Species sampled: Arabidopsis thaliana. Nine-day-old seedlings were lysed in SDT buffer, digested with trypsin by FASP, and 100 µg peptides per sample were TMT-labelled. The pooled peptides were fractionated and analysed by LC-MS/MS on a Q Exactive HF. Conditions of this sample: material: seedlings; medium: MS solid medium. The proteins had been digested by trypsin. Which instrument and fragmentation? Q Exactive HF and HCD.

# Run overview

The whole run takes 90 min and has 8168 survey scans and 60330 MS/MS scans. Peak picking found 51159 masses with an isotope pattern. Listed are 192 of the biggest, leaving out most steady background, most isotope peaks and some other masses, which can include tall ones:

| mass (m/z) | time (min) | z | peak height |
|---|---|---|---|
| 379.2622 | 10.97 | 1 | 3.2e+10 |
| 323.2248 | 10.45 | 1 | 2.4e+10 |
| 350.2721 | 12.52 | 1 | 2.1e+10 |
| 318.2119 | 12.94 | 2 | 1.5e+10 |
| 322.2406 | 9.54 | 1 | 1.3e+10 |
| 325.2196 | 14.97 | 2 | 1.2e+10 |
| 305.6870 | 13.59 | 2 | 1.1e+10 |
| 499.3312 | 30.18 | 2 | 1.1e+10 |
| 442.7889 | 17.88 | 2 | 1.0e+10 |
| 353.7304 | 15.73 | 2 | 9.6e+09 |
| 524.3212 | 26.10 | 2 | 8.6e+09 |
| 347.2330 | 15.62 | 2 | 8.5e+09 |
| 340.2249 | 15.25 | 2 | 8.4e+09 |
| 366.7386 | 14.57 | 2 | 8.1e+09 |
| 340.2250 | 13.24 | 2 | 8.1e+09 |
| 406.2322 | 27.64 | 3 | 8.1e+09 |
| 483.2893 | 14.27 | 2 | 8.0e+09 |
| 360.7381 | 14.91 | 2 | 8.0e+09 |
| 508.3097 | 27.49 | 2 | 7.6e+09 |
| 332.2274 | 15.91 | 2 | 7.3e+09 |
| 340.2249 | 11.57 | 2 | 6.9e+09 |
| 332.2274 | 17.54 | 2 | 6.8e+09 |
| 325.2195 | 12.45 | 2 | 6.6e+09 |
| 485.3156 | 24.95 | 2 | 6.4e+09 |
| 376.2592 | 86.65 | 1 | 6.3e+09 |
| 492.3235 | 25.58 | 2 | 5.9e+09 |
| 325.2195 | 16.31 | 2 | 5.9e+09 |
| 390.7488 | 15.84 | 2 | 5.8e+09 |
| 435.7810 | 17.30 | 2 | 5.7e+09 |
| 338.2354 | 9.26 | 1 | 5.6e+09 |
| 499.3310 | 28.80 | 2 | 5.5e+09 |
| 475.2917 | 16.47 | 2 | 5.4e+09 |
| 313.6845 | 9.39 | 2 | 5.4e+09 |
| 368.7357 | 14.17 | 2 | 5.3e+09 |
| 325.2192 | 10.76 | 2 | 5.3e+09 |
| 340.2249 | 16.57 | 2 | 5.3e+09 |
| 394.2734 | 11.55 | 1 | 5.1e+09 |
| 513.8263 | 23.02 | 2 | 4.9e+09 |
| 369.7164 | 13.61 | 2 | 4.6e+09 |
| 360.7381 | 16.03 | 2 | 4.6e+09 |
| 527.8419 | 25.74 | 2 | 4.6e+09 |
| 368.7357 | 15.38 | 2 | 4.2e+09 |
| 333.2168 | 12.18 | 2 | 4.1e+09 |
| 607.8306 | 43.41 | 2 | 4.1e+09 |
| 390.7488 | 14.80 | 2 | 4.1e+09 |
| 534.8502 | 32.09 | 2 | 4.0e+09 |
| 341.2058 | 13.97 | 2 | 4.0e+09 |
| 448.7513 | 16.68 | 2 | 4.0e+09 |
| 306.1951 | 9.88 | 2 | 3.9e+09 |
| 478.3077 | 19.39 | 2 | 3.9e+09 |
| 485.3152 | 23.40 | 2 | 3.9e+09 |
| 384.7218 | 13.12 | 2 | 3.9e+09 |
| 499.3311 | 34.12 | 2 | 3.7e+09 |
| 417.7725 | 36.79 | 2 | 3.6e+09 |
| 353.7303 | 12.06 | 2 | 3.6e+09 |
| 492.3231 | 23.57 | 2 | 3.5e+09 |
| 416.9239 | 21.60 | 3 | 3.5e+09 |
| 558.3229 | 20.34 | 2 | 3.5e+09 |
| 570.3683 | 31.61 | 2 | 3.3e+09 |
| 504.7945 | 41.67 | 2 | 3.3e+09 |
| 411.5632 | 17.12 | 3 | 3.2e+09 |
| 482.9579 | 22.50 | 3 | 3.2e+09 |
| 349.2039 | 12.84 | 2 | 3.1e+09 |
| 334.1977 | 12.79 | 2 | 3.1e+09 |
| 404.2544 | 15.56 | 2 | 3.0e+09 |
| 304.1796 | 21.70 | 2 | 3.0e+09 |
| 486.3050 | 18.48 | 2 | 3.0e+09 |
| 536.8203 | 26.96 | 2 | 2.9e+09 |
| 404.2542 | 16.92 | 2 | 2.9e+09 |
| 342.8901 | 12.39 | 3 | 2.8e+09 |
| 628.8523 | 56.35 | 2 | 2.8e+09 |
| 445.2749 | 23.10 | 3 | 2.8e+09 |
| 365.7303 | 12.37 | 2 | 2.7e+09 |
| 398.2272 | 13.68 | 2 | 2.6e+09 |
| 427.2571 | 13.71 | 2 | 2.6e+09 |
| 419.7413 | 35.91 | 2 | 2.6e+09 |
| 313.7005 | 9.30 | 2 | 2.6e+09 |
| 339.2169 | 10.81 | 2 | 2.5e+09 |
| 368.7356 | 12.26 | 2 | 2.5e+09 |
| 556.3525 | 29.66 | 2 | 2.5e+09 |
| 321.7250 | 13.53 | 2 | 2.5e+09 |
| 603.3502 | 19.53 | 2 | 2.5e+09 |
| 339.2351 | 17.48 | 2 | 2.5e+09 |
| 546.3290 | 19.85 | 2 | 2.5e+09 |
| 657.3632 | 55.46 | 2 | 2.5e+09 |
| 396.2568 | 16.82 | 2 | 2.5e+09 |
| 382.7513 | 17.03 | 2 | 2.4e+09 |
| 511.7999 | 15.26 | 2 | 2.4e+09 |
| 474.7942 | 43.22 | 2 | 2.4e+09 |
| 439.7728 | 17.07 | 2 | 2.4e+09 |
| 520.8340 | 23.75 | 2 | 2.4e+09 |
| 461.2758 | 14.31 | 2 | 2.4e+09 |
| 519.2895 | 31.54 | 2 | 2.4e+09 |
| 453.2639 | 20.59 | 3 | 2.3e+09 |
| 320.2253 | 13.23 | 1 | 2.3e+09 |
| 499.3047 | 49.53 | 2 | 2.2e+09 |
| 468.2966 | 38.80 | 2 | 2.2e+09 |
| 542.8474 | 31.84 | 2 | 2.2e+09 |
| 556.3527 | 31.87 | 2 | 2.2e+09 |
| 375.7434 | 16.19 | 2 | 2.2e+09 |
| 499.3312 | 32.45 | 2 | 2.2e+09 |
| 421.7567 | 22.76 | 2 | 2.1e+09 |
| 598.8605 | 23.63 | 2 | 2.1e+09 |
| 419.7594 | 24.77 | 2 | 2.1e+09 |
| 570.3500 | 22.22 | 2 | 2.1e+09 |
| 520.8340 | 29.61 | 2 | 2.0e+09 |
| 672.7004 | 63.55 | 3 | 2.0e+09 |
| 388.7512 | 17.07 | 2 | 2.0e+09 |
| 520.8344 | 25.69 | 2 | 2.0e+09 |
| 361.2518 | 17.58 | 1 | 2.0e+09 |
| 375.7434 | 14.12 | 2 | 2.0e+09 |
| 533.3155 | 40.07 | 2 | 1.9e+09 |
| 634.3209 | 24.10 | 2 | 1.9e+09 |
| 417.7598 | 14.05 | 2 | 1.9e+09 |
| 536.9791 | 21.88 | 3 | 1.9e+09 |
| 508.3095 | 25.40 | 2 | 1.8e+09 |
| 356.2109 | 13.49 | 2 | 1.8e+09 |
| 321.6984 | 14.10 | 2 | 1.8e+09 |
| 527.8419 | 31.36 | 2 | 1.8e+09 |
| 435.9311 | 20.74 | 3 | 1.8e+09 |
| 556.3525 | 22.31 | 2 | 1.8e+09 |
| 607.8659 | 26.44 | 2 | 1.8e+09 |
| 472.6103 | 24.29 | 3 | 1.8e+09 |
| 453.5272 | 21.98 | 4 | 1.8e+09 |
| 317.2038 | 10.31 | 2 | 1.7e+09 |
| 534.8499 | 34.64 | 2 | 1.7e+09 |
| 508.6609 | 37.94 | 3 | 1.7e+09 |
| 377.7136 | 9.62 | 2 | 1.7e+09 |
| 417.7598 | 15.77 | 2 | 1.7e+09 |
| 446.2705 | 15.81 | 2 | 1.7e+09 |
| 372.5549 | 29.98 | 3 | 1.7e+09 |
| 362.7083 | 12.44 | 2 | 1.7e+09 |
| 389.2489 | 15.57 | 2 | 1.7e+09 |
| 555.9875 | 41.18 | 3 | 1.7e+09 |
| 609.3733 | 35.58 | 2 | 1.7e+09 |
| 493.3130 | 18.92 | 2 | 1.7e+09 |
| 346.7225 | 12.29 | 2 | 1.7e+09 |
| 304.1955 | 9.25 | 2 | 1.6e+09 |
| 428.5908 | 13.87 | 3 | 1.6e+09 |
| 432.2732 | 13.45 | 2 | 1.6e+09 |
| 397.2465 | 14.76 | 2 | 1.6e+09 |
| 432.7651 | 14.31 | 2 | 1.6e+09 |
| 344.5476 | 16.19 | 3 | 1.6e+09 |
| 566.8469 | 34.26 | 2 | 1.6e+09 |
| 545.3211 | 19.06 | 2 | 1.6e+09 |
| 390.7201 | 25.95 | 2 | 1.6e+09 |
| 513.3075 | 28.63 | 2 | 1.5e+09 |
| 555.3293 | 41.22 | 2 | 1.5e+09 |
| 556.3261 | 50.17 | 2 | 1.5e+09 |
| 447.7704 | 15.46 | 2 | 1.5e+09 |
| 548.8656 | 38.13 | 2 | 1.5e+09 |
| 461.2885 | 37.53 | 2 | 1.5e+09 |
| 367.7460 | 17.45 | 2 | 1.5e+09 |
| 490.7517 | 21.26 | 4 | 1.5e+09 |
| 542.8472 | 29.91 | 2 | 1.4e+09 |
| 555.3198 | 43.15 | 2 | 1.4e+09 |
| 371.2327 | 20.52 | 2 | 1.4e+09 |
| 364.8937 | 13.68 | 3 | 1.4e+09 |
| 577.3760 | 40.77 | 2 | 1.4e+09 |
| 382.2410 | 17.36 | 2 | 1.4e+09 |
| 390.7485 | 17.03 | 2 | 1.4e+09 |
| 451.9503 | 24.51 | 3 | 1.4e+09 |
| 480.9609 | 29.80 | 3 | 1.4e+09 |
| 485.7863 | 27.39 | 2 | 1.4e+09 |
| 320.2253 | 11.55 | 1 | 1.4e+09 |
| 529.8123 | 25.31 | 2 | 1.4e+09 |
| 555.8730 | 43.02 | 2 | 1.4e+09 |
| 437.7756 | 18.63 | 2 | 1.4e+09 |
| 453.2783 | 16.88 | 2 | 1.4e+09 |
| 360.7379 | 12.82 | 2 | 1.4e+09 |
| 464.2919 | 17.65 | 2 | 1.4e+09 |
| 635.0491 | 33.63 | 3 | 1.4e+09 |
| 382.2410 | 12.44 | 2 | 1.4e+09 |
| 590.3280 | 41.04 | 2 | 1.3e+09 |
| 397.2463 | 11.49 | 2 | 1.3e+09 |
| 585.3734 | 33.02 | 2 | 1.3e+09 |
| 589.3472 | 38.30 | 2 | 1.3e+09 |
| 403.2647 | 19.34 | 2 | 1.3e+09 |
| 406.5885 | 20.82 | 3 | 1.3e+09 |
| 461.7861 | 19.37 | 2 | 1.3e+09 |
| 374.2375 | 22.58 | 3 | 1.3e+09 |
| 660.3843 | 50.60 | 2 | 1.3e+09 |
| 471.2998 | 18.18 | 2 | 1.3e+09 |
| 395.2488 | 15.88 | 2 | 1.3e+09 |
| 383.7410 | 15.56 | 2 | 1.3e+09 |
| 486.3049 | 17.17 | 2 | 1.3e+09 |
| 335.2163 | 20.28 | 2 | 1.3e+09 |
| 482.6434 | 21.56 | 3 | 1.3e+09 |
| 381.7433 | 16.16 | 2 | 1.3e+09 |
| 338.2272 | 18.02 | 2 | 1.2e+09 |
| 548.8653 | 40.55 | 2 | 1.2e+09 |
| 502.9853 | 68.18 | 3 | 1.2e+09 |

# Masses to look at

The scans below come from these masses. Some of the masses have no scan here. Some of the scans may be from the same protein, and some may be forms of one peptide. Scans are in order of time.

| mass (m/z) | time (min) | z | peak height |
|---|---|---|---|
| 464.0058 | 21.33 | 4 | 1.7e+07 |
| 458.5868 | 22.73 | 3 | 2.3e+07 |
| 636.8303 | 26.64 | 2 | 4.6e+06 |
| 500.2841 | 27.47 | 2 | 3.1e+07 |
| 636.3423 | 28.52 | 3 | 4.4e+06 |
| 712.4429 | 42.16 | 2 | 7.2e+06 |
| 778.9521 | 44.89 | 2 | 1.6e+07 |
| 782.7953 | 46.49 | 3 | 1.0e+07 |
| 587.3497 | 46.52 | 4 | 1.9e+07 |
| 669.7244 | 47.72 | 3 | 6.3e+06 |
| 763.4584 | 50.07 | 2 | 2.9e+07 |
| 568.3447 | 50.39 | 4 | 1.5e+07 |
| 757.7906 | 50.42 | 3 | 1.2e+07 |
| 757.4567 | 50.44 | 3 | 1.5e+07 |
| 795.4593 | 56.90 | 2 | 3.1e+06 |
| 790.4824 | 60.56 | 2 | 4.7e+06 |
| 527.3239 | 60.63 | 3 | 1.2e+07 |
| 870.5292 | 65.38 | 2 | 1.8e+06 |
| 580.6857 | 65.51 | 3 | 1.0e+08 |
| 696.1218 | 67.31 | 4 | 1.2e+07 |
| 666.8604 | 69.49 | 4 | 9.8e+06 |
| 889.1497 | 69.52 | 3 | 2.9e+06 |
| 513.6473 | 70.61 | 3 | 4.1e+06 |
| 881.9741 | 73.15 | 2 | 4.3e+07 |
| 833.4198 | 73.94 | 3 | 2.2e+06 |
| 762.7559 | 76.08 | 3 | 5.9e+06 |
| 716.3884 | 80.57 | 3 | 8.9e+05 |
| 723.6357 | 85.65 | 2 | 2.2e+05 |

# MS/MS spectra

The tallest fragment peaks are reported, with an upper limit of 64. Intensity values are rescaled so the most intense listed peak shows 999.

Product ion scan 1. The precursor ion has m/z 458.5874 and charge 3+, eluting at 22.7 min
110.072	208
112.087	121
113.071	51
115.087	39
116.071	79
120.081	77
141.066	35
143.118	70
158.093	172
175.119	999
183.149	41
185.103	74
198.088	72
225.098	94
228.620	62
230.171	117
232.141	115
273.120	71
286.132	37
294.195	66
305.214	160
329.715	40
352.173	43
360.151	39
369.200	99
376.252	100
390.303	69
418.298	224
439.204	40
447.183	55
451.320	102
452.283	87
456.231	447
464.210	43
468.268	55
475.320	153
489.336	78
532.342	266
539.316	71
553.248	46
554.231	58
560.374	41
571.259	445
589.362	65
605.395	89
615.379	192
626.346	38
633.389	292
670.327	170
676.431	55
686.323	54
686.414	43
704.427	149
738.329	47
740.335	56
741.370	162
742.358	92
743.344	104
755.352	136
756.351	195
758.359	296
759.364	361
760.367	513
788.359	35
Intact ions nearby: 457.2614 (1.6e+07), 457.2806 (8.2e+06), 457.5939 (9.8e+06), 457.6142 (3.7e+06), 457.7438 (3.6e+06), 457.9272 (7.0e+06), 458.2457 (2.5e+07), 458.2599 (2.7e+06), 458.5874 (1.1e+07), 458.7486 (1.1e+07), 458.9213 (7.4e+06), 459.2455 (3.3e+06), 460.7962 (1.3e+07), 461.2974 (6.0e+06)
Shortlist: {"(+304.21)-LGGTAVDSHGR": "secure, 99%"}
Identified fragments: {"110.07": "immonium H", "112.09": "immonium R-NH3", "158.09": "y1-NH3", "175.12": "y1", "185.10": "y3++", "225.10": "internal SH", "228.62": "y4++", "232.14": "y2", "286.13": "y5++", "305.21": "tag ion", "352.17": "y3-NH3", "369.20": "y3", "390.30": "a1", "418.30": "b1", "439.20": "y4-NH3", "456.23": "y4", "475.32": "b2", "532.34": "b3", "553.25": "y5-H2O", "554.23": "y5-NH3", "571.26": "y5", "605.40": "a4", "615.38": "b4-H2O", "633.39": "b4", "670.33": "y6", "676.43": "a5", "686.41": "b5-H2O", "704.43": "b5", "741.37": "y7"}

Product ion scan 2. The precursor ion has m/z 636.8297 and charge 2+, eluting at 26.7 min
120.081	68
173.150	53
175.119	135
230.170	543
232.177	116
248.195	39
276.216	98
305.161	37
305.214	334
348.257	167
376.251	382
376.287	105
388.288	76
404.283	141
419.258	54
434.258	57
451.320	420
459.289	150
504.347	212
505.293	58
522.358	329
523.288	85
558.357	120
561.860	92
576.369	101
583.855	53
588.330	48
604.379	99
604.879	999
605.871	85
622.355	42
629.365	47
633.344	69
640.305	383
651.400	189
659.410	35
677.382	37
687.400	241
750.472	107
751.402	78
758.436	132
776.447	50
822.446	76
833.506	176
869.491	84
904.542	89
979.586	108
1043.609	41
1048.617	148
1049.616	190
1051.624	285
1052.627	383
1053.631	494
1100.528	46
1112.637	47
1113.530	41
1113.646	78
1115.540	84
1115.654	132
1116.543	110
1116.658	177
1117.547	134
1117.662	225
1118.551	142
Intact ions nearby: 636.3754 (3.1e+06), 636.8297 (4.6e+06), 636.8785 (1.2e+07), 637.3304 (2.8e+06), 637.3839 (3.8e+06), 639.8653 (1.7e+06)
Shortlist: {"(+304.21)-NVDSGSSFR": "probable, 90%"}
Identified fragments: {"120.08": "immonium F", "175.12": "y1", "305.16": "y2-NH3", "305.21": "tag ion", "419.26": "b1", "633.34": "b3", "640.31": "y6"}

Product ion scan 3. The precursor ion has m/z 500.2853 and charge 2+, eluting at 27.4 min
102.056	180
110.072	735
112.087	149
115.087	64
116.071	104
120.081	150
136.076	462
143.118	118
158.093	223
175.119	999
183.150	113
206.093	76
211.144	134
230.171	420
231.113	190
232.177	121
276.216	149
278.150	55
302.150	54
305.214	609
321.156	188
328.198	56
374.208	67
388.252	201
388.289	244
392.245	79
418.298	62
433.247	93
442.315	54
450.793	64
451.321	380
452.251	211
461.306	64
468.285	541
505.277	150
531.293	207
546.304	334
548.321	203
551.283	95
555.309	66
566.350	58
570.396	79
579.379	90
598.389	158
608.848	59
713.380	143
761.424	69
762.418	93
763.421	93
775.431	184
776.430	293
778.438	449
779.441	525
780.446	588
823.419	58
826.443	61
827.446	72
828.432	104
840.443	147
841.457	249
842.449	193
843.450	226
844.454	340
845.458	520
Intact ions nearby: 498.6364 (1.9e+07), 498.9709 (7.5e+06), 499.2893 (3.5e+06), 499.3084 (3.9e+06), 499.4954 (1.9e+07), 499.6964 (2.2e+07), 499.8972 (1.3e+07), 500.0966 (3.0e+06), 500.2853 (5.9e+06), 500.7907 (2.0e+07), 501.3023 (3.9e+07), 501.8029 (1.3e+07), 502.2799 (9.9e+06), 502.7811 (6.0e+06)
Shortlist: unknown

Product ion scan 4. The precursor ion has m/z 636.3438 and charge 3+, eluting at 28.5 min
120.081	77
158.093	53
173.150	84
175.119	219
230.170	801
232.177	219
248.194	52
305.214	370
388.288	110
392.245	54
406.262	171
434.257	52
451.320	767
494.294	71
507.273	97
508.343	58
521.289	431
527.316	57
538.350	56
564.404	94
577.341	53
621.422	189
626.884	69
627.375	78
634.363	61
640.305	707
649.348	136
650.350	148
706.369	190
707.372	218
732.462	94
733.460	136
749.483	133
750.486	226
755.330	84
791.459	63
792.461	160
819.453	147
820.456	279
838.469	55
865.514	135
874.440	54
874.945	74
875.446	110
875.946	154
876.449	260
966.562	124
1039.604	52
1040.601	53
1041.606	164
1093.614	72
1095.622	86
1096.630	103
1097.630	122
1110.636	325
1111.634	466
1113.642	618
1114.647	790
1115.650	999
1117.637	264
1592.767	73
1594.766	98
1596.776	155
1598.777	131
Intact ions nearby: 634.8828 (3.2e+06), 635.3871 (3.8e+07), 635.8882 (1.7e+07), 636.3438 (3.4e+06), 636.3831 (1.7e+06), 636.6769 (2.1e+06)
Shortlist: {"(+304.21)-SDK(+304.21)NVDSGSSFR": "probable, 90%"}
Identified fragments: {"120.08": "immonium F", "158.09": "y1-NH3", "175.12": "y1", "305.21": "tag ion", "392.25": "b1", "507.27": "b2", "527.32": "b4++", "634.36": "b6++", "640.31": "y6", "755.33": "y7"}

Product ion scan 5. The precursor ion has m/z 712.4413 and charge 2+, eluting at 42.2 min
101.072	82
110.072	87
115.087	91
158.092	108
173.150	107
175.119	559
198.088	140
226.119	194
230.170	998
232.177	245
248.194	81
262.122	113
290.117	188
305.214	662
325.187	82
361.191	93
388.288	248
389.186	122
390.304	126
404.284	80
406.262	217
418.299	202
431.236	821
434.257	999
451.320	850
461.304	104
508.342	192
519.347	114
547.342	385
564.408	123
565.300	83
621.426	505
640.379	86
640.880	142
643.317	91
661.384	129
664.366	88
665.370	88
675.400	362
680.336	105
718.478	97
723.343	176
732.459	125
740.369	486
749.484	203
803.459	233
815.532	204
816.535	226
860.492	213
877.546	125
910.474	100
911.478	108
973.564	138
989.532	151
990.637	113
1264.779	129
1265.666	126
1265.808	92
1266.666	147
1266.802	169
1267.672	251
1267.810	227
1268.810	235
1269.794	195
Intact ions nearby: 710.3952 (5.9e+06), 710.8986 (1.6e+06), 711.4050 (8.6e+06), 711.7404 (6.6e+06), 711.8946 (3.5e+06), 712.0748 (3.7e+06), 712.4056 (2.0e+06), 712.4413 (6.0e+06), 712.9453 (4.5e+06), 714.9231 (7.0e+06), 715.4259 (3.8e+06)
Shortlist: {"(+304.21)-EIQQGLK(+304.21)": "secure, 99%"}
Identified fragments: {"101.07": "immonium Q", "305.21": "tag ion", "406.26": "a1", "434.26": "b1", "451.32": "y1", "519.35": "a2", "547.34": "b2", "564.41": "y2", "621.43": "y3", "675.40": "b3", "732.46": "y4-NH3", "749.48": "y4", "803.46": "b4", "877.55": "y5", "973.56": "b6"}

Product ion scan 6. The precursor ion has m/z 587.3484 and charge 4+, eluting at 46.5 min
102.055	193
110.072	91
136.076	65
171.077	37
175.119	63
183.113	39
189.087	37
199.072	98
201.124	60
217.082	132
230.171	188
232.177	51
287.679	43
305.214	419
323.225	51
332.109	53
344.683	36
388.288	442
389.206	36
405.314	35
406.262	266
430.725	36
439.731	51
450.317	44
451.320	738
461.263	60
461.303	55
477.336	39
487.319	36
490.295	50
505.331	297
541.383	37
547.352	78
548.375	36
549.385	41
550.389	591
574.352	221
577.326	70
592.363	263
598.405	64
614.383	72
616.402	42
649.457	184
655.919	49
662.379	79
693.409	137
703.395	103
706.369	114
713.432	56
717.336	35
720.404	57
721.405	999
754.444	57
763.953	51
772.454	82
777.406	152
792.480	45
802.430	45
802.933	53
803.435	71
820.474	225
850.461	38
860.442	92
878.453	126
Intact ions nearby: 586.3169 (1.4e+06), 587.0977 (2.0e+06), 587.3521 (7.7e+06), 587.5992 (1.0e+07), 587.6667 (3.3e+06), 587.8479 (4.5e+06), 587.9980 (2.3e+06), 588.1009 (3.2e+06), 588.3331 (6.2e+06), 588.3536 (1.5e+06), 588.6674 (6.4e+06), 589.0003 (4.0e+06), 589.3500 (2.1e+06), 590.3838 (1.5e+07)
Shortlist: {"(+304.21)-TVSEVTDDNK(+304.21)VVK(+304.21)": "secure, 99%"}
Identified fragments: {"102.06": "immonium E", "183.11": "internal VT-H2O", "189.09": "internal SE-CO", "199.07": "internal SE-H2O", "201.12": "internal VT", "217.08": "internal SE", "305.21": "tag ion", "332.11": "internal TDD", "406.26": "b1", "451.32": "y1", "477.34": "a2", "487.32": "b2-H2O", "505.33": "b2", "541.38": "y4++", "547.35": "internal NK(+304.21)", "550.39": "y2", "574.35": "b3-H2O", "592.36": "b3", "598.41": "y5++", "649.46": "y3", "655.92": "y6++", "662.38": "internal DNK(+304.21)", "693.41": "a4", "703.40": "b4-H2O", "713.43": "y7++", "721.41": "b4", "763.95": "y8++", "792.48": "a5", "820.47": "b5"}
Likely also present: (+304.21)-ANSEATLGTYK(+304.21) [z=3] - b2 490.30, b3 577.33, y2 614.38, b4 706.37, y4 772.45, b5 777.41, b6 878.45

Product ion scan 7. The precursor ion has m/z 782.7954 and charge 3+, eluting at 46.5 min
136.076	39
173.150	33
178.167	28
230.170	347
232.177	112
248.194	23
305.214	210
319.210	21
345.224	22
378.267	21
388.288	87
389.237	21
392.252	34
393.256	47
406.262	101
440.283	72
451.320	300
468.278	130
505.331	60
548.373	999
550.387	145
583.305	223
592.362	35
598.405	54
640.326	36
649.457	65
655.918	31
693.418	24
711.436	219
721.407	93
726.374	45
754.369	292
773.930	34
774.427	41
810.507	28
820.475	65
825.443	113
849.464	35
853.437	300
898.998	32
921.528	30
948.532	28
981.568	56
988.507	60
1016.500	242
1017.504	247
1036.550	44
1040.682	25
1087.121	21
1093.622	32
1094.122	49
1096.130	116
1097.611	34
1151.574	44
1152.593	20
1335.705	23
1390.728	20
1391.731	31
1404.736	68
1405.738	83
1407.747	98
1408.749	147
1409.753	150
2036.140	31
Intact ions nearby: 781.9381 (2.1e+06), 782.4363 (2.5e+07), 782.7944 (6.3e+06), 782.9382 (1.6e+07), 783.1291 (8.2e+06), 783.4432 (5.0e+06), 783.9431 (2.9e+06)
Same neutral mass as scan 6, in a different charge state and at about the same time. Recurring here: that scan's b3, b4, b5, y1, y2, y3, y5++ and y6++.
Shortlist: {"(+304.21)-TVSEVTDDNK(+304.21)VVK(+304.21)": "secure, 99%"}
Identified fragments: {"305.21": "tag ion", "378.27": "a1", "406.26": "b1", "451.32": "y1", "505.33": "b2", "550.39": "y2", "592.36": "b3", "598.41": "y5++", "649.46": "y3", "655.92": "y6++", "721.41": "b4", "820.48": "b5", "849.46": "b10++", "899.00": "b11++", "921.53": "b6", "948.53": "b12++", "1036.55": "b7", "1151.57": "b8"}
Likely also present: (+304.21)-YDGNVYPK(+304.21) [z=2] - y2 548.37, b2 583.31, b3 640.33, y3 711.44, b4 754.37, y4 810.51, b5 853.44, y6 981.57, b6 1016.50

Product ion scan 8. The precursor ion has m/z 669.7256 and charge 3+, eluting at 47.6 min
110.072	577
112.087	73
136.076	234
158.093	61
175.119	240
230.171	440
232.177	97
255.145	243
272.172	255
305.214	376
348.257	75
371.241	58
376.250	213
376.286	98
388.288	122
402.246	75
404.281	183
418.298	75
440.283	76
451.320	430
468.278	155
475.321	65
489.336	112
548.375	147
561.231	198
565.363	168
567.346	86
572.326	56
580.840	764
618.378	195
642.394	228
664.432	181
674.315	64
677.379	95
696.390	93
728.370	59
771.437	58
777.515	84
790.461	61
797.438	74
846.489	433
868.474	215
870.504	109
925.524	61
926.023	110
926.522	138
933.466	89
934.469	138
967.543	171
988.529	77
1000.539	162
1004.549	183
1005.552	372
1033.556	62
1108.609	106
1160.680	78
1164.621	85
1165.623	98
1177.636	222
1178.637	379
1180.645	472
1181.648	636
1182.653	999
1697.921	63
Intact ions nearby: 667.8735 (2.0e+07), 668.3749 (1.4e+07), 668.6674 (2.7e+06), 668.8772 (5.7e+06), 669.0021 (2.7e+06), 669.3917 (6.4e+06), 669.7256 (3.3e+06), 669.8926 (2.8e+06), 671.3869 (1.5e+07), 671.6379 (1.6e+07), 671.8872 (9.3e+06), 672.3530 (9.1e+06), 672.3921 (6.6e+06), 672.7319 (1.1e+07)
Shortlist: {"(+304.21)-ALEIDPNNREVK(+304.21) at M+1": "uncertain, 60%", "other": "uncertain, 40%"}
Identified fragments: {"112.09": "immonium R-NH3", "305.21": "tag ion", "348.26": "a1", "376.25": "b1", "451.32": "y1", "489.34": "b2", "572.33": "y7-NH3++", "580.84": "y7++", "618.38": "b3", "846.49": "b5", "925.52": "b6-H2O", "926.52": "b6-H2O isotope", "1160.68": "y7"}

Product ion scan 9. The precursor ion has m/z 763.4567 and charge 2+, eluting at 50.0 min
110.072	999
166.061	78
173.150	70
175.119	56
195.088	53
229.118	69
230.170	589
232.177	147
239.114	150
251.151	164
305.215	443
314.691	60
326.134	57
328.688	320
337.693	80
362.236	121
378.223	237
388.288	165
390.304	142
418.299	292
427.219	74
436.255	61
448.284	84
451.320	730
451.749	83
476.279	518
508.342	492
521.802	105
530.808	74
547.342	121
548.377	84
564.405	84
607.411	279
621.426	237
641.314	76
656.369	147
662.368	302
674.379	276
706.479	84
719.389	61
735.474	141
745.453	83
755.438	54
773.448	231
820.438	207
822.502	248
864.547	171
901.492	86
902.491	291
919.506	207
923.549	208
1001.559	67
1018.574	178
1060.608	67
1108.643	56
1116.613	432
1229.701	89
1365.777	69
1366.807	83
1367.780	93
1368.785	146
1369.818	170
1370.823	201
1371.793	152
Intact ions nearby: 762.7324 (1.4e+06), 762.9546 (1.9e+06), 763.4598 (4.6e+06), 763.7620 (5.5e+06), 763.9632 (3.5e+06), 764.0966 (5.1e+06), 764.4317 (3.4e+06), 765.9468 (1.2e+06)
Shortlist: {"(+304.21)-LEDGTVVGK(+304.21)": "secure, 99%"}
Identified fragments: {"305.22": "tag ion", "390.30": "a1", "418.30": "b1", "451.32": "y1", "508.34": "y2", "547.34": "b2", "607.41": "y3", "662.37": "b3", "706.48": "y4", "719.39": "b4", "820.44": "b5", "864.55": "y6", "901.49": "b6-H2O", "919.51": "b6", "1018.57": "b7"}
Likely also present: (+304.21)-GNPTVEVDIHTSNGIK(+304.21) [z=3] - b2 476.28, y2 564.41, y3 621.43, b4 674.38, y4 735.47, b5 773.45, y5 822.50, b6 902.49, y6 923.55, b7 1001.56, y7 1060.61

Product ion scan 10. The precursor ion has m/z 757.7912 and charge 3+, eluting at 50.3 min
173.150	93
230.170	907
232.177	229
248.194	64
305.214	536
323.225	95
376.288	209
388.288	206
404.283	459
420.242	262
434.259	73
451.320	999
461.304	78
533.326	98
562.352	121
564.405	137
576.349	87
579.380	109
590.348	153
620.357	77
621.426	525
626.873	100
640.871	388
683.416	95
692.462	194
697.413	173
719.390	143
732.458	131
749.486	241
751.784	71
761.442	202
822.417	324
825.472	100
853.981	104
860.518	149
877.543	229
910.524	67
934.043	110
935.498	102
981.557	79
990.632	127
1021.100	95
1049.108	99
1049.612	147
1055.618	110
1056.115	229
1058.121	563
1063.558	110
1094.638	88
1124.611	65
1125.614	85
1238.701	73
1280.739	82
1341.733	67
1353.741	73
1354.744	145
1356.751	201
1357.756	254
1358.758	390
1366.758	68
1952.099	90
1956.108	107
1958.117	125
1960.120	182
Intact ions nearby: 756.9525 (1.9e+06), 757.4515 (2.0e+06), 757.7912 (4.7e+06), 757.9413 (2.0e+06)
Shortlist: {"(+304.21)-VGEEK(+304.21)EIQQGLK(+304.21) at M+1": "secure, 99%"}
Identified fragments: {"305.21": "tag ion", "376.29": "a1", "404.28": "b1", "451.32": "y1", "461.30": "b2", "562.35": "a3", "564.41": "y2", "576.35": "b5++", "590.35": "b3", "621.43": "y3", "640.87": "b6++", "697.41": "b7++", "719.39": "b4", "732.46": "y4-NH3", "749.49": "y4", "751.78": "precursor-NH3+++", "761.44": "b8++", "825.47": "b9++", "853.98": "b10++", "860.52": "y5-NH3", "877.54": "y5", "910.52": "b11++", "934.04": "y11++", "990.63": "y6", "1280.74": "b6"}

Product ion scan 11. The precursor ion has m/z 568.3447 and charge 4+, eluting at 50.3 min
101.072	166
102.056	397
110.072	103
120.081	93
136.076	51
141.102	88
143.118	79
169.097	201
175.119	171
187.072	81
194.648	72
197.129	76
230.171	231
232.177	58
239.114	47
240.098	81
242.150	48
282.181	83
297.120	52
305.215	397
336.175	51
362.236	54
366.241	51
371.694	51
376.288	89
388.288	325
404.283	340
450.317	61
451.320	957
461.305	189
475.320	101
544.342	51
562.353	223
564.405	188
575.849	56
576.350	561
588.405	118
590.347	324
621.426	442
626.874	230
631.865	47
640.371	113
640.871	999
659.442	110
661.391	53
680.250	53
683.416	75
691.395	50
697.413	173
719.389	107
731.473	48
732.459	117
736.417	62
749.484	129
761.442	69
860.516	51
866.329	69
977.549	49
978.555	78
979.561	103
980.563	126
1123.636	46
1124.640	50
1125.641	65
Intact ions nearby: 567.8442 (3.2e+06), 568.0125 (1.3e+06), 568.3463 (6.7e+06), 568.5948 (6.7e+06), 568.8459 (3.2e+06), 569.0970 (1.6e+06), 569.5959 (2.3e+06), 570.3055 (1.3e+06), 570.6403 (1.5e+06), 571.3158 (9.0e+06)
Compared with scan 5, the neutral mass is about 846.48 Da heavier. The peaks in common include scan 5's y1, y2, y3 and y4.
Shortlist: {"(+304.21)-VGEEK(+304.21)EIQQGLK(+304.21)": "secure, 99%"}
Identified fragments: {"101.07": "immonium Q", "102.06": "immonium E", "187.07": "internal GE", "242.15": "internal IQ", "305.22": "tag ion", "376.29": "a1", "404.28": "b1", "451.32": "y1", "461.31": "b2", "562.35": "a3", "564.41": "y2", "576.35": "b5++", "590.35": "b3", "621.43": "y3", "631.87": "b6-H2O++", "640.87": "b6++", "691.40": "a4", "697.41": "b7++", "719.39": "b4", "731.47": "y4-H2O", "732.46": "y4-NH3", "749.48": "y4", "761.44": "b8++", "860.52": "y5-NH3"}

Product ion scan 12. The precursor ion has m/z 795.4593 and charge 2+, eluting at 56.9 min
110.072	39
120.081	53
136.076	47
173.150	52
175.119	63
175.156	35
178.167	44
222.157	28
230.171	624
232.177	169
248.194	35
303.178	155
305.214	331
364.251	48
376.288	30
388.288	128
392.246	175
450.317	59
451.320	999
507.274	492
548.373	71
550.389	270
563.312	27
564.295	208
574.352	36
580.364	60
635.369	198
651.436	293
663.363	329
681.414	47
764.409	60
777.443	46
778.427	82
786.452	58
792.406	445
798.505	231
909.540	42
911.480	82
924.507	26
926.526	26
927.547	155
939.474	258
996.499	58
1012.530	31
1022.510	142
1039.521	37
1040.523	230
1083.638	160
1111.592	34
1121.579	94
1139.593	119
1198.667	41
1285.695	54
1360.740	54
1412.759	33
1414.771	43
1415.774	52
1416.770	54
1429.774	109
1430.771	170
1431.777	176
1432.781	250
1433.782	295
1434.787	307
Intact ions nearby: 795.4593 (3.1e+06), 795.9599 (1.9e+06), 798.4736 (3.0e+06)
Shortlist: {"(+304.21)-SDGVEFTVK(+304.21)": "secure, 99%"}
Identified fragments: {"120.08": "immonium F", "305.21": "tag ion", "364.25": "a1", "392.25": "b1", "451.32": "y1", "507.27": "b2", "550.39": "y2", "564.30": "b3", "635.37": "a4", "651.44": "y3", "663.36": "b4", "764.41": "a5", "786.45": "precursor-H2O++", "792.41": "b5", "798.51": "y4", "909.54": "y5-H2O", "911.48": "a6", "927.55": "y5", "939.47": "b6", "1012.53": "a7", "1022.51": "b7-H2O", "1040.52": "b7", "1083.64": "y7", "1111.59": "a8", "1121.58": "b8-H2O", "1139.59": "b8", "1198.67": "y8"}

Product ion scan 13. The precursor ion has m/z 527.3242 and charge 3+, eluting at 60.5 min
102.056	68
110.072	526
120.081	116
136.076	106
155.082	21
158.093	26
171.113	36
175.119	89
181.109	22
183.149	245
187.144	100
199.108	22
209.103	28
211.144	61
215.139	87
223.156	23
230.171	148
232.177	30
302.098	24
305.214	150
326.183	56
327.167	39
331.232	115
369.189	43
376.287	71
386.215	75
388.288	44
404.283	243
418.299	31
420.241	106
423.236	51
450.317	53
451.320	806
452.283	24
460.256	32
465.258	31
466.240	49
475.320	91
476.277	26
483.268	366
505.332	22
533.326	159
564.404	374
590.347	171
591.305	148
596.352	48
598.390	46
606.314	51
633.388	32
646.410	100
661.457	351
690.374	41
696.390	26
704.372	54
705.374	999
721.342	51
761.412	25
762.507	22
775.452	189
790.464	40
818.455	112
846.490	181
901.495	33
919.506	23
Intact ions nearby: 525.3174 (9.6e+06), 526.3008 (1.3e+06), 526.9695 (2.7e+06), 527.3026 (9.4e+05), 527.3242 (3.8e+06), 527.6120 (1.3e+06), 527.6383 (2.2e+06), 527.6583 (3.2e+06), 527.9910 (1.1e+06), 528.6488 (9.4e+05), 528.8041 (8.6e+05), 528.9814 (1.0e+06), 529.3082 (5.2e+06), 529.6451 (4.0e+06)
Shortlist: {"(+304.21)-VADDITPLK(+304.21)": "secure, 99%"}
Identified fragments: {"171.11": "internal TP-CO", "183.15": "internal PL-CO", "187.14": "internal IT-CO", "199.11": "internal TP", "211.14": "internal PL", "215.14": "internal IT", "302.10": "internal ADD", "305.21": "tag ion", "331.23": "y3++", "376.29": "a1", "404.28": "b1", "451.32": "y1", "475.32": "b2", "564.40": "y2", "590.35": "b3", "661.46": "y3", "705.37": "b4", "762.51": "y4", "790.46": "a5", "818.46": "b5", "901.50": "b6-H2O", "919.51": "b6"}

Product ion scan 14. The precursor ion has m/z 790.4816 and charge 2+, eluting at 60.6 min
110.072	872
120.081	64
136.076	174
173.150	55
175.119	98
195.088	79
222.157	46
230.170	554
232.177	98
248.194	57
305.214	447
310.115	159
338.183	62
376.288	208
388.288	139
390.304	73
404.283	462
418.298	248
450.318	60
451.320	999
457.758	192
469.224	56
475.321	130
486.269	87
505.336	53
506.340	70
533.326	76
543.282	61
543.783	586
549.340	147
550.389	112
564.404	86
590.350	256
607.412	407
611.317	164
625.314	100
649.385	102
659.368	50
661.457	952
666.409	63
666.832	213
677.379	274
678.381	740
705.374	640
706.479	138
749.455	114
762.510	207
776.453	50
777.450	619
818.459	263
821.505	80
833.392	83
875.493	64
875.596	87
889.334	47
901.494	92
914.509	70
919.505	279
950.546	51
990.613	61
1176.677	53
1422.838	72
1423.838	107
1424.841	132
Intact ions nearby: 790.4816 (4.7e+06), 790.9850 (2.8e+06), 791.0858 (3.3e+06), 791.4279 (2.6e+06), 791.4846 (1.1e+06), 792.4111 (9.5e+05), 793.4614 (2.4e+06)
Same neutral mass as scan 13, at another charge and at about the same time. Shared peaks include that scan's b3, b4, b5, b6, y1, y2, y3 and y4.
Shortlist: {"(+304.21)-VADDITPLK(+304.21)": "secure, 99%"}
Identified fragments: {"305.21": "tag ion", "376.29": "a1", "404.28": "b1", "451.32": "y1", "475.32": "b2", "564.40": "y2", "590.35": "b3", "661.46": "y3", "677.38": "a4", "705.37": "b4", "762.51": "y4", "818.46": "b5", "875.60": "y5", "901.49": "b6-H2O", "919.51": "b6", "990.61": "y6", "1176.68": "y8"}

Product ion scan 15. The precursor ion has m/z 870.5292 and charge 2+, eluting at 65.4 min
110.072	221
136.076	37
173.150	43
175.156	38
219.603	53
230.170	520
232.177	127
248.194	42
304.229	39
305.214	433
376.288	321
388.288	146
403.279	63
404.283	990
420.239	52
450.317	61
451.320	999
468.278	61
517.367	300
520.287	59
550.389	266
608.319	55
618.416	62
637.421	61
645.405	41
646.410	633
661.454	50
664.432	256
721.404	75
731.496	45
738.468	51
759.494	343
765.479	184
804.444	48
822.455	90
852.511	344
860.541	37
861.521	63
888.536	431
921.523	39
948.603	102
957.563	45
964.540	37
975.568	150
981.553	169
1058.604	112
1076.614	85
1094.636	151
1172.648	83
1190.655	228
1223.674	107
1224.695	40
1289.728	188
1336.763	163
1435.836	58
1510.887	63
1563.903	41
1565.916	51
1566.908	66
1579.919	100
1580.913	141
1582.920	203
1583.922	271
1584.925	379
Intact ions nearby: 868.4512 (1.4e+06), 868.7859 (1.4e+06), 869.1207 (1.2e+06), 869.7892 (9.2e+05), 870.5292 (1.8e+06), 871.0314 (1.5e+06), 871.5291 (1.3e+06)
Shortlist: {"(+304.21)-VLELESTNVK(+304.21)": "probable, 90%"}
Identified fragments: {"305.21": "tag ion", "376.29": "a1", "404.28": "b1", "451.32": "y1", "517.37": "b2", "550.39": "y2", "618.42": "a3", "646.41": "b3", "664.43": "y3", "731.50": "a4", "759.49": "b4", "765.48": "y4", "852.51": "y5", "860.54": "a5", "861.52": "precursor-H2O++", "888.54": "b5", "957.56": "b6-H2O", "975.57": "b6", "981.55": "y6", "1058.60": "b7-H2O", "1076.61": "b7", "1094.64": "y7", "1172.65": "b8-H2O", "1190.66": "b8", "1223.67": "y8", "1289.73": "b9", "1336.76": "y9"}

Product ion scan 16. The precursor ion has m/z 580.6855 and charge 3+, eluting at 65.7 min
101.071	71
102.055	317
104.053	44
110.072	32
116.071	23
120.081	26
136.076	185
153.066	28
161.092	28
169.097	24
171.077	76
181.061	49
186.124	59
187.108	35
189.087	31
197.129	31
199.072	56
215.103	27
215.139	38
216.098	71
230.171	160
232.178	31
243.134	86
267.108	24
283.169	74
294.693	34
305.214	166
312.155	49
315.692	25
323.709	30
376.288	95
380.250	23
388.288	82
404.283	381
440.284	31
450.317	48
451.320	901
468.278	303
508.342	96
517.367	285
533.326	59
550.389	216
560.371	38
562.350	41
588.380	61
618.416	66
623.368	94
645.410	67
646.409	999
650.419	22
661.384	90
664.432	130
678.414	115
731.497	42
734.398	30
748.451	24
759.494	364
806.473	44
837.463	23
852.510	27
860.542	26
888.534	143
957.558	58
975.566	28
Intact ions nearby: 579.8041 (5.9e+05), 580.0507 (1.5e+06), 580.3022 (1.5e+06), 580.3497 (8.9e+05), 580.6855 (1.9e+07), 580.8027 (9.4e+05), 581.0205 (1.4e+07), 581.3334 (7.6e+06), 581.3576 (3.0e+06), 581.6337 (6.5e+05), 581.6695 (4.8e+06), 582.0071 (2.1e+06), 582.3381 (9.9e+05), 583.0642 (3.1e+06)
Same neutral mass as scan 15, at another charge and at about the same time. Shared peaks include that scan's b3, b4, b5, b6, y1, y2, y3 and y5.
Shortlist: {"(+304.21)-VLELESTNVK(+304.21)": "secure, 99%"}
Identified fragments: {"102.06": "immonium E", "161.09": "internal ST-CO", "171.08": "internal ST-H2O", "189.09": "internal ST", "215.14": "internal LE-CO", "216.10": "internal TN", "243.13": "internal LE", "305.21": "tag ion", "376.29": "a1", "404.28": "b1", "451.32": "y1", "517.37": "b2", "550.39": "y2", "618.42": "a3", "646.41": "b3", "664.43": "y3", "731.50": "a4", "748.45": "y4-NH3", "759.49": "b4", "852.51": "y5", "860.54": "a5", "888.53": "b5", "957.56": "b6-H2O", "975.57": "b6"}
Likely also present: (+304.21)-YPLQVDVDGK(+304.21) [z=3] - y2 508.34, y3 623.37, b3 678.41, b4 806.47, y5 837.46

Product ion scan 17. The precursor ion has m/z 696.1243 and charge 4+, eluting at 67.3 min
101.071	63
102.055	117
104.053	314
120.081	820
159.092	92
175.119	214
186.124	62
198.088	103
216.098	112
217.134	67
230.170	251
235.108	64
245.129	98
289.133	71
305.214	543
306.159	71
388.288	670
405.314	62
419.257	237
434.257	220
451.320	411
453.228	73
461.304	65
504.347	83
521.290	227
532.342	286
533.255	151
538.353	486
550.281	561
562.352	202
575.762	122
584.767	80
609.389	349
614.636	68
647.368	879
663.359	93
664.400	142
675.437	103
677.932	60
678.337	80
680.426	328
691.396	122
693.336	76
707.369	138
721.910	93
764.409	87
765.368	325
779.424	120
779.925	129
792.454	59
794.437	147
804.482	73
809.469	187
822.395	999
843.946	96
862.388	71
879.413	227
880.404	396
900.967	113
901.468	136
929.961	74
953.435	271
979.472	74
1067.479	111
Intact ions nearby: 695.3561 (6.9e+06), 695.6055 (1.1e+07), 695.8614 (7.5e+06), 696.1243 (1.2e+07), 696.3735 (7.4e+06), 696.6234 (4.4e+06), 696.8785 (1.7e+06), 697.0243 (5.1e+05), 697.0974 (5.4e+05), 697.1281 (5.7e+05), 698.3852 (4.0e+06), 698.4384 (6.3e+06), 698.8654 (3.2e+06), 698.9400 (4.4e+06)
Shortlist: {"(+304.21)-ESWDMNTEEK(+304.21)IEAASK(+304.21) at M+1": "secure, 99%"}
Identified fragments: {"102.06": "immonium E", "104.05": "immonium M", "159.09": "immonium W", "305.21": "tag ion", "434.26": "b1", "451.32": "y1", "521.29": "b2", "538.35": "y2", "609.39": "y3", "675.44": "internal EK(+304.21)I", "677.93": "y7++", "680.43": "y4", "691.40": "internal EEK(+304.21)", "707.37": "b3", "804.48": "internal EEK(+304.21)I", "809.47": "y5", "822.40": "b4", "929.96": "b10++", "953.44": "b5", "1067.48": "b6"}

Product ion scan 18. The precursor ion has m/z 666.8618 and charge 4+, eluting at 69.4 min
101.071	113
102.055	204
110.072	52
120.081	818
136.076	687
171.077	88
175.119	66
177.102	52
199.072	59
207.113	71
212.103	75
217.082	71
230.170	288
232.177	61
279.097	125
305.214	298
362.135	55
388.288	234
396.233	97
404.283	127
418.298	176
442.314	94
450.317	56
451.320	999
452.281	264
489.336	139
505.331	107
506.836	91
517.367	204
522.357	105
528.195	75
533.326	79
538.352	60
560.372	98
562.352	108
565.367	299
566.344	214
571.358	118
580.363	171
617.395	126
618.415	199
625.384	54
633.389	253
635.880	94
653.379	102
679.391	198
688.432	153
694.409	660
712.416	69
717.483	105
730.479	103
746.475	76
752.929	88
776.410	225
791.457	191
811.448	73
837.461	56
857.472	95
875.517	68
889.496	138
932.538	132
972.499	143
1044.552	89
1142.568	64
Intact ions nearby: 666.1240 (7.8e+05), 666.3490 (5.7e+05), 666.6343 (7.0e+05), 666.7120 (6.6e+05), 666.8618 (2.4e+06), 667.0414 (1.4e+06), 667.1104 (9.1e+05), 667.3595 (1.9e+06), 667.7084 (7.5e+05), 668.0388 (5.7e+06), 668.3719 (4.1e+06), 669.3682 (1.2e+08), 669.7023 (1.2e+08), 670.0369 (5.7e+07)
Shortlist: {"(+304.21)-FIEYDTSFSEEEK(+304.21)K(+304.21)": "secure, 99%"}
Identified fragments: {"102.06": "immonium E", "120.08": "immonium F", "136.08": "immonium Y", "199.07": "internal DT-H2O", "217.08": "internal DT", "279.10": "internal YD", "305.21": "tag ion", "442.31": "y2++", "451.32": "y1", "452.28": "b1", "506.84": "y3++", "562.35": "y4-H2O++", "565.37": "b2", "571.36": "y4++", "635.88": "y5++", "679.39": "y6++", "694.41": "b3", "752.93": "y7++", "857.47": "b4", "972.50": "b5", "1142.57": "b7-H2O"}

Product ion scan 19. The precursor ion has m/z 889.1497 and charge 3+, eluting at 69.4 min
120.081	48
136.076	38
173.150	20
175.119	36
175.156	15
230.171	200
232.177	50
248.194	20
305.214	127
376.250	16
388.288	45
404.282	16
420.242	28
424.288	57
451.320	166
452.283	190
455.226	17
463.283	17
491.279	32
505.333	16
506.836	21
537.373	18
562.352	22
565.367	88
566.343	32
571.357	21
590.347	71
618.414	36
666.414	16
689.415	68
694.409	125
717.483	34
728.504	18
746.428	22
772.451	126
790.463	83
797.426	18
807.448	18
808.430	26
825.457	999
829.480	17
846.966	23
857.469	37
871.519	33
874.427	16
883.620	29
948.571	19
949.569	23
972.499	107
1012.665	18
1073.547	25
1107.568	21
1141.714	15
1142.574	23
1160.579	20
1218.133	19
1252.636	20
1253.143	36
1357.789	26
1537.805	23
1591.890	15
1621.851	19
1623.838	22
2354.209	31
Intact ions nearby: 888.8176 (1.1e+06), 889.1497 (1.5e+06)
Shortlist: {"(+304.21)-FIEYDTSFSEEEK(+304.21)K(+304.21) at M+1": "secure, 99%"}
Identified fragments: {"120.08": "immonium F", "136.08": "immonium Y", "305.21": "tag ion", "424.29": "a1", "451.32": "y1", "452.28": "b1", "506.84": "y3++", "537.37": "a2", "562.35": "y4-H2O++", "565.37": "b2", "571.36": "y4++", "666.41": "a3", "694.41": "b3", "829.48": "a4", "846.97": "y9++", "857.47": "b4", "883.62": "y2", "972.50": "b5", "1012.67": "y3", "1073.55": "b6", "1107.57": "b13++", "1141.71": "y4", "1142.57": "b7-H2O", "1160.58": "b7", "1357.79": "y6", "1591.89": "y8"}

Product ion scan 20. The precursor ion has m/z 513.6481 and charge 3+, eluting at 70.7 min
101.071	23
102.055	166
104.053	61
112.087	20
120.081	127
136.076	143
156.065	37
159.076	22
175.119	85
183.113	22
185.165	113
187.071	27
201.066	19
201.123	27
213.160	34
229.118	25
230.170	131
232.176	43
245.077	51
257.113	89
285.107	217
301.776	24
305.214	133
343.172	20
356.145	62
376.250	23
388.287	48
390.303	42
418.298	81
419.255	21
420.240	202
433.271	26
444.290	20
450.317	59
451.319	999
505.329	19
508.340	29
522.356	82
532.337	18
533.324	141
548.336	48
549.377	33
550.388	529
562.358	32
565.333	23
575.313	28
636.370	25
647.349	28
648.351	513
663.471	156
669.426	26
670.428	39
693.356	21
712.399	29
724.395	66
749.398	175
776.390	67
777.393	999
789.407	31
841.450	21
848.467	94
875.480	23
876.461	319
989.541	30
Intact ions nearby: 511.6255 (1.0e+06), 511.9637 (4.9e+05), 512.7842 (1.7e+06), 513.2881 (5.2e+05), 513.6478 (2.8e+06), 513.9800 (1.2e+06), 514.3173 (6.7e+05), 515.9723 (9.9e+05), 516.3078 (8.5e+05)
Shortlist: {"(+304.21)-DLDEVLVK(+304.21)": "secure, 99%"}
Identified fragments: {"102.06": "immonium E", "185.17": "internal VL-CO", "201.12": "internal LD-CO", "213.16": "internal VL", "229.12": "internal LD", "245.08": "internal DE", "305.21": "tag ion", "420.24": "b1", "451.32": "y1", "505.33": "a2", "533.32": "b2", "550.39": "y2", "648.35": "b3", "663.47": "y3", "749.40": "a4", "777.39": "b4", "848.47": "a5", "876.46": "b5", "989.54": "b6"}

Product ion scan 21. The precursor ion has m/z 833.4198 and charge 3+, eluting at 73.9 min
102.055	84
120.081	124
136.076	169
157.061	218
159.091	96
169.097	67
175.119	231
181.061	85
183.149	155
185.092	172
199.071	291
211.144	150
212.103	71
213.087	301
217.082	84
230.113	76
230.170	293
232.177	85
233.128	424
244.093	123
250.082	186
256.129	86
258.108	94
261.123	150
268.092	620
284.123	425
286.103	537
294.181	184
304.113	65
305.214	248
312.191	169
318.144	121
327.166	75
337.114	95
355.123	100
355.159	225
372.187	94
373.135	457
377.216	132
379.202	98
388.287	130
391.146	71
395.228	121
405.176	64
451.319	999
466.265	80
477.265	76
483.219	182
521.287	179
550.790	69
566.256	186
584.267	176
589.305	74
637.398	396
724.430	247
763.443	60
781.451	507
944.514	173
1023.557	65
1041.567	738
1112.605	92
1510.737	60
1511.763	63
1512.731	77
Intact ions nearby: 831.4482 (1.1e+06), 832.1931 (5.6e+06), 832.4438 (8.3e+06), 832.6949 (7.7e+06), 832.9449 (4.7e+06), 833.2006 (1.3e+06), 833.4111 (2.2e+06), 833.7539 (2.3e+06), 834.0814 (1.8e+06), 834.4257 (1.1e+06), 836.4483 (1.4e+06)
Shortlist: {"(+42.01)-SSSSPDAAQTPLTTAPYGSWK(+304.21)": "secure, 99%"}
Identified fragments: {"102.06": "a1", "136.08": "immonium Y", "159.09": "immonium W", "169.10": "internal AP", "183.15": "internal PL-CO", "185.09": "internal SP", "199.07": "b2-H2O", "211.14": "internal PL", "212.10": "internal QT-H2O", "213.09": "internal PD", "217.08": "b2", "230.11": "internal QT", "233.13": "internal PY-CO", "258.11": "internal DAA", "261.12": "internal PY", "284.12": "internal PDA", "286.10": "b3-H2O", "294.18": "internal TPL-H2O", "304.11": "b3", "305.21": "tag ion", "312.19": "internal TPL", "318.14": "internal PYG", "327.17": "internal QTP", "355.16": "internal PDAA", "372.19": "internal AAQT", "373.14": "b4-H2O", "391.15": "b4", "405.18": "internal PYGS", "451.32": "y1", "483.22": "internal PDAAQ", "521.29": "y6++", "584.27": "internal PDAAQT", "637.40": "y2", "724.43": "y3", "763.44": "y4-H2O", "781.45": "y4", "944.51": "y5", "1023.56": "y6-H2O", "1041.57": "y6", "1112.61": "y7"}

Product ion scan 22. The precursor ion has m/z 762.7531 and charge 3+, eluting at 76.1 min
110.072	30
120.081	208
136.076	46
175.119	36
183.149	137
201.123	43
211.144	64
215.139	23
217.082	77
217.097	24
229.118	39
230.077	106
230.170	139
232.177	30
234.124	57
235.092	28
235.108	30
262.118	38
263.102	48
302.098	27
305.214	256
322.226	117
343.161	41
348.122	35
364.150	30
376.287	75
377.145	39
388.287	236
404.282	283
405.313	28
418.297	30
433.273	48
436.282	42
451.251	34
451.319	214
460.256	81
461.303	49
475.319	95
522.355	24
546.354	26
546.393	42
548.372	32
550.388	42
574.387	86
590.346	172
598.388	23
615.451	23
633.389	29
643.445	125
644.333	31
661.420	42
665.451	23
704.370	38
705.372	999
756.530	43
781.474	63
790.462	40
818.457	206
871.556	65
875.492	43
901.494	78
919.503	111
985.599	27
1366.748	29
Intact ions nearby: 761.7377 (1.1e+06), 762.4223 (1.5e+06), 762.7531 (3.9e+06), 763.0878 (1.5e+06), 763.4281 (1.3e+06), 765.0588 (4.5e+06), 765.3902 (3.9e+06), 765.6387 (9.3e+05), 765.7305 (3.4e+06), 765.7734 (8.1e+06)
Shortlist: {"(+304.21)-VADDITPLK(+304.21)IDNFDT at M+1": "probable, 85%", "(+304.21)-VADDITPLK(+304.21)IDN(+0.98)FDT": "outside chance, 10%"}
Identified fragments, assuming the first: {"120.08": "immonium F", "183.15": "internal PL-CO", "201.12": "internal DI-CO", "211.14": "internal PL", "215.14": "internal IT", "217.08": "y2-H2O", "229.12": "internal DI", "230.08": "internal DN", "234.12": "internal NF-CO", "235.09": "y2", "235.11": "internal FD-CO", "262.12": "internal NF", "263.10": "internal FD", "302.10": "internal ADD", "305.21": "tag ion", "343.16": "internal IDN", "364.15": "y3-H2O", "376.29": "a1", "377.15": "internal DNF", "404.28": "b1", "475.32": "b2", "546.39": "internal LK(+304.21)", "590.35": "b3", "643.45": "internal PLK(+304.21)", "661.42": "internal K(+304.21)ID", "705.37": "b4", "756.53": "internal PLK(+304.21)I", "781.47": "b9++", "790.46": "a5", "818.46": "b5", "871.56": "internal PLK(+304.21)ID", "901.49": "b6-H2O", "919.50": "b6", "985.60": "internal PLK(+304.21)IDN", "1366.75": "y9"}

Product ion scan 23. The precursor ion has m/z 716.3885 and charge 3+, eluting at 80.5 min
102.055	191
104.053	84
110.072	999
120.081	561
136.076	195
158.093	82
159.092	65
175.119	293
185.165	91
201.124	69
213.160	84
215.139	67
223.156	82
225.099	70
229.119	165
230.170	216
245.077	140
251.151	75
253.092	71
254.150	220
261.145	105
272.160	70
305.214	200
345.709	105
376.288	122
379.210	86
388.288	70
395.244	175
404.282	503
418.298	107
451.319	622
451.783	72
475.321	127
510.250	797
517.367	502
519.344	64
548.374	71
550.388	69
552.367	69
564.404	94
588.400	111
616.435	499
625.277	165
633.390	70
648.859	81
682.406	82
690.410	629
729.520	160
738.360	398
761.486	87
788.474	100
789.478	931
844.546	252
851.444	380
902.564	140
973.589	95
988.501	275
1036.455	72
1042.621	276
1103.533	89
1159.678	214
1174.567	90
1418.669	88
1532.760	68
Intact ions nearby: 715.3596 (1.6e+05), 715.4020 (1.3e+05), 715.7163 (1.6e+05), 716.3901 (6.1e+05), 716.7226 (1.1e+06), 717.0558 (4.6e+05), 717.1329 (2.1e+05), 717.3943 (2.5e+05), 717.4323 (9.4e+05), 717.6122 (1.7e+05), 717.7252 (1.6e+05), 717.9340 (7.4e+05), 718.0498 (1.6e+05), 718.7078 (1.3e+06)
Shortlist: {"(+304.21)-VLVLDEADHLLDMGFR": "secure, 99%"}
Identified fragments: {"102.06": "immonium E", "104.05": "immonium M", "110.07": "immonium H", "120.08": "immonium F", "158.09": "y1-NH3", "175.12": "y1", "185.17": "internal LV-CO", "201.12": "internal LD-CO", "213.16": "internal LV", "223.16": "internal HL-CO", "225.10": "internal DH-CO", "229.12": "internal LD", "245.08": "internal DE", "251.15": "internal HL", "253.09": "internal DH", "305.21": "tag ion", "376.29": "a1", "379.21": "y3", "404.28": "b1", "510.25": "y4", "517.37": "b2", "616.44": "b3", "625.28": "y5", "648.86": "b9++", "729.52": "b4", "738.36": "y6", "844.55": "b5", "851.44": "y7", "973.59": "b6", "988.50": "y8", "1103.53": "y9", "1174.57": "y10"}

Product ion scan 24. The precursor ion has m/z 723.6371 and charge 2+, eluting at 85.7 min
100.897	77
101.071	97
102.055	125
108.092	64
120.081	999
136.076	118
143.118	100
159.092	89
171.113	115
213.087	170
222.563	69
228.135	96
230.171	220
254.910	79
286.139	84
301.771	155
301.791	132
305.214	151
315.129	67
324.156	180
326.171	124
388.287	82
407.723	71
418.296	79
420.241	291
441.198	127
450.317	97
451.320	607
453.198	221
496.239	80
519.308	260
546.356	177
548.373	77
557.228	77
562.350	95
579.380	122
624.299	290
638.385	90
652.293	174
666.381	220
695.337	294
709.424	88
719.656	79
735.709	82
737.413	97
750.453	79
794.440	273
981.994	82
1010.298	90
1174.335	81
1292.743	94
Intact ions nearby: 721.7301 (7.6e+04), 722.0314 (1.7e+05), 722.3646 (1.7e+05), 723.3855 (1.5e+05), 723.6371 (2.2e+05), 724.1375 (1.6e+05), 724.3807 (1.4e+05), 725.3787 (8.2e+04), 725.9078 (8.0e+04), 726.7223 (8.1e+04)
Shortlist: none found

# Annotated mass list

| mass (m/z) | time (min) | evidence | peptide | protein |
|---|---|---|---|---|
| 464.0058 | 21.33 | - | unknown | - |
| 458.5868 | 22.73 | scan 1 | (+304.21)-LGGTAVDSHGR | MAB16.20 |
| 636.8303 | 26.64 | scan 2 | (+304.21)-NVDSGSSFR | RH26 |
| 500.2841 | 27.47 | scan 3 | unknown | - |
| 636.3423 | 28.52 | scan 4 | (+304.21)-SDK(+304.21)NVDSGSSFR | RH26 |
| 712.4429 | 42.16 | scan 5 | (+304.21)-EIQQGLK(+304.21) | FKBP62 |
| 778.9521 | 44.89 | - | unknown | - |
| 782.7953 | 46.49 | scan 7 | (+304.21)-TVSEVTDDNK(+304.21)VVK(+304.21) | FKBP62 |
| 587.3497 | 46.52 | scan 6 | (+304.21)-TVSEVTDDNK(+304.21)VVK(+304.21) | FKBP62 |
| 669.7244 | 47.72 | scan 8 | (+304.21)-ALEIDPNNREVK(+304.21) at M+1 (uncertain) | FKBP62, if the peptide is right |
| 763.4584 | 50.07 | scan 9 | (+304.21)-LEDGTVVGK(+304.21) | FKBP62 |
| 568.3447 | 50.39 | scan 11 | (+304.21)-VGEEK(+304.21)EIQQGLK(+304.21) | FKBP62 |
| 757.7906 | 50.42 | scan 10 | (+304.21)-VGEEK(+304.21)EIQQGLK(+304.21) at M+1 | FKBP62 |
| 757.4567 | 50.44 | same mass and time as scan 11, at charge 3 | (+304.21)-VGEEK(+304.21)EIQQGLK(+304.21) | FKBP62 |
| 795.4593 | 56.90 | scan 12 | (+304.21)-SDGVEFTVK(+304.21) | FKBP62 (or a close relative) |
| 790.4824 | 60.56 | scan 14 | (+304.21)-VADDITPLK(+304.21) | MAB16.20 |
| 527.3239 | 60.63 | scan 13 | (+304.21)-VADDITPLK(+304.21) | MAB16.20 |
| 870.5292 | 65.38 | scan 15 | (+304.21)-VLELESTNVK(+304.21) | FKBP62 |
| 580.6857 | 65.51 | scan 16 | (+304.21)-VLELESTNVK(+304.21) | FKBP62 |
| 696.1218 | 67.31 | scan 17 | (+304.21)-ESWDMNTEEK(+304.21)IEAASK(+304.21) at M+1 | FKBP62 |
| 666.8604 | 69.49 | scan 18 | (+304.21)-FIEYDTSFSEEEK(+304.21)K(+304.21) | FKBP62 |
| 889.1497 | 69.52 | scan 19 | (+304.21)-FIEYDTSFSEEEK(+304.21)K(+304.21) at M+1 | FKBP62 |
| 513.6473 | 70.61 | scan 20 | (+304.21)-DLDEVLVK(+304.21) | FKBP62 |
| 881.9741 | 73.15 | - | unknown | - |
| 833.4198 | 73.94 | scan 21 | (+42.01)-SSSSPDAAQTPLTTAPYGSWK(+304.21) | MAB16.20 |
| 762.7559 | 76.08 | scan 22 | (+304.21)-VADDITPLK(+304.21)IDNFDT at M+1 | MAB16.20 |
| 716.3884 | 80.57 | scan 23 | (+304.21)-VLVLDEADHLLDMGFR | RH26 (or a close relative) |
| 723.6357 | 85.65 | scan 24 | unknown | - |

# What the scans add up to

- Scans 1, 13, 14, 21 and 22: 4 peptides of Alpha/beta-Hydrolases superfamily protein (MAB16.20, F4K2Y3). These scans cover residues 56-76, 91-101 and 716-730 of its 730 residues.
- Scans 2, 4 and 23: 3 peptides of DEAD-box ATP-dependent RNA helicase 26 (RH26, Q9FNM7). These scans cover residues 205-213, 216-227 and 540-555 of its 850 residues. 1 of the peptides could also come from a close relative.
- Scans 5, 6, 7, 9, 10, 11, 12, 15, 16, 17, 18, 19 and 20: 9 peptides of Peptidyl-prolyl cis-trans isomerase FKBP62 (FKBP62, Q38931). These scans cover residues 30-41, 172-179, 184-201, 263-275, 387-402, 429-442 and 475-484 of its 551 residues. 1 of the peptides could also come from a close relative. Scan 8 may belong here too.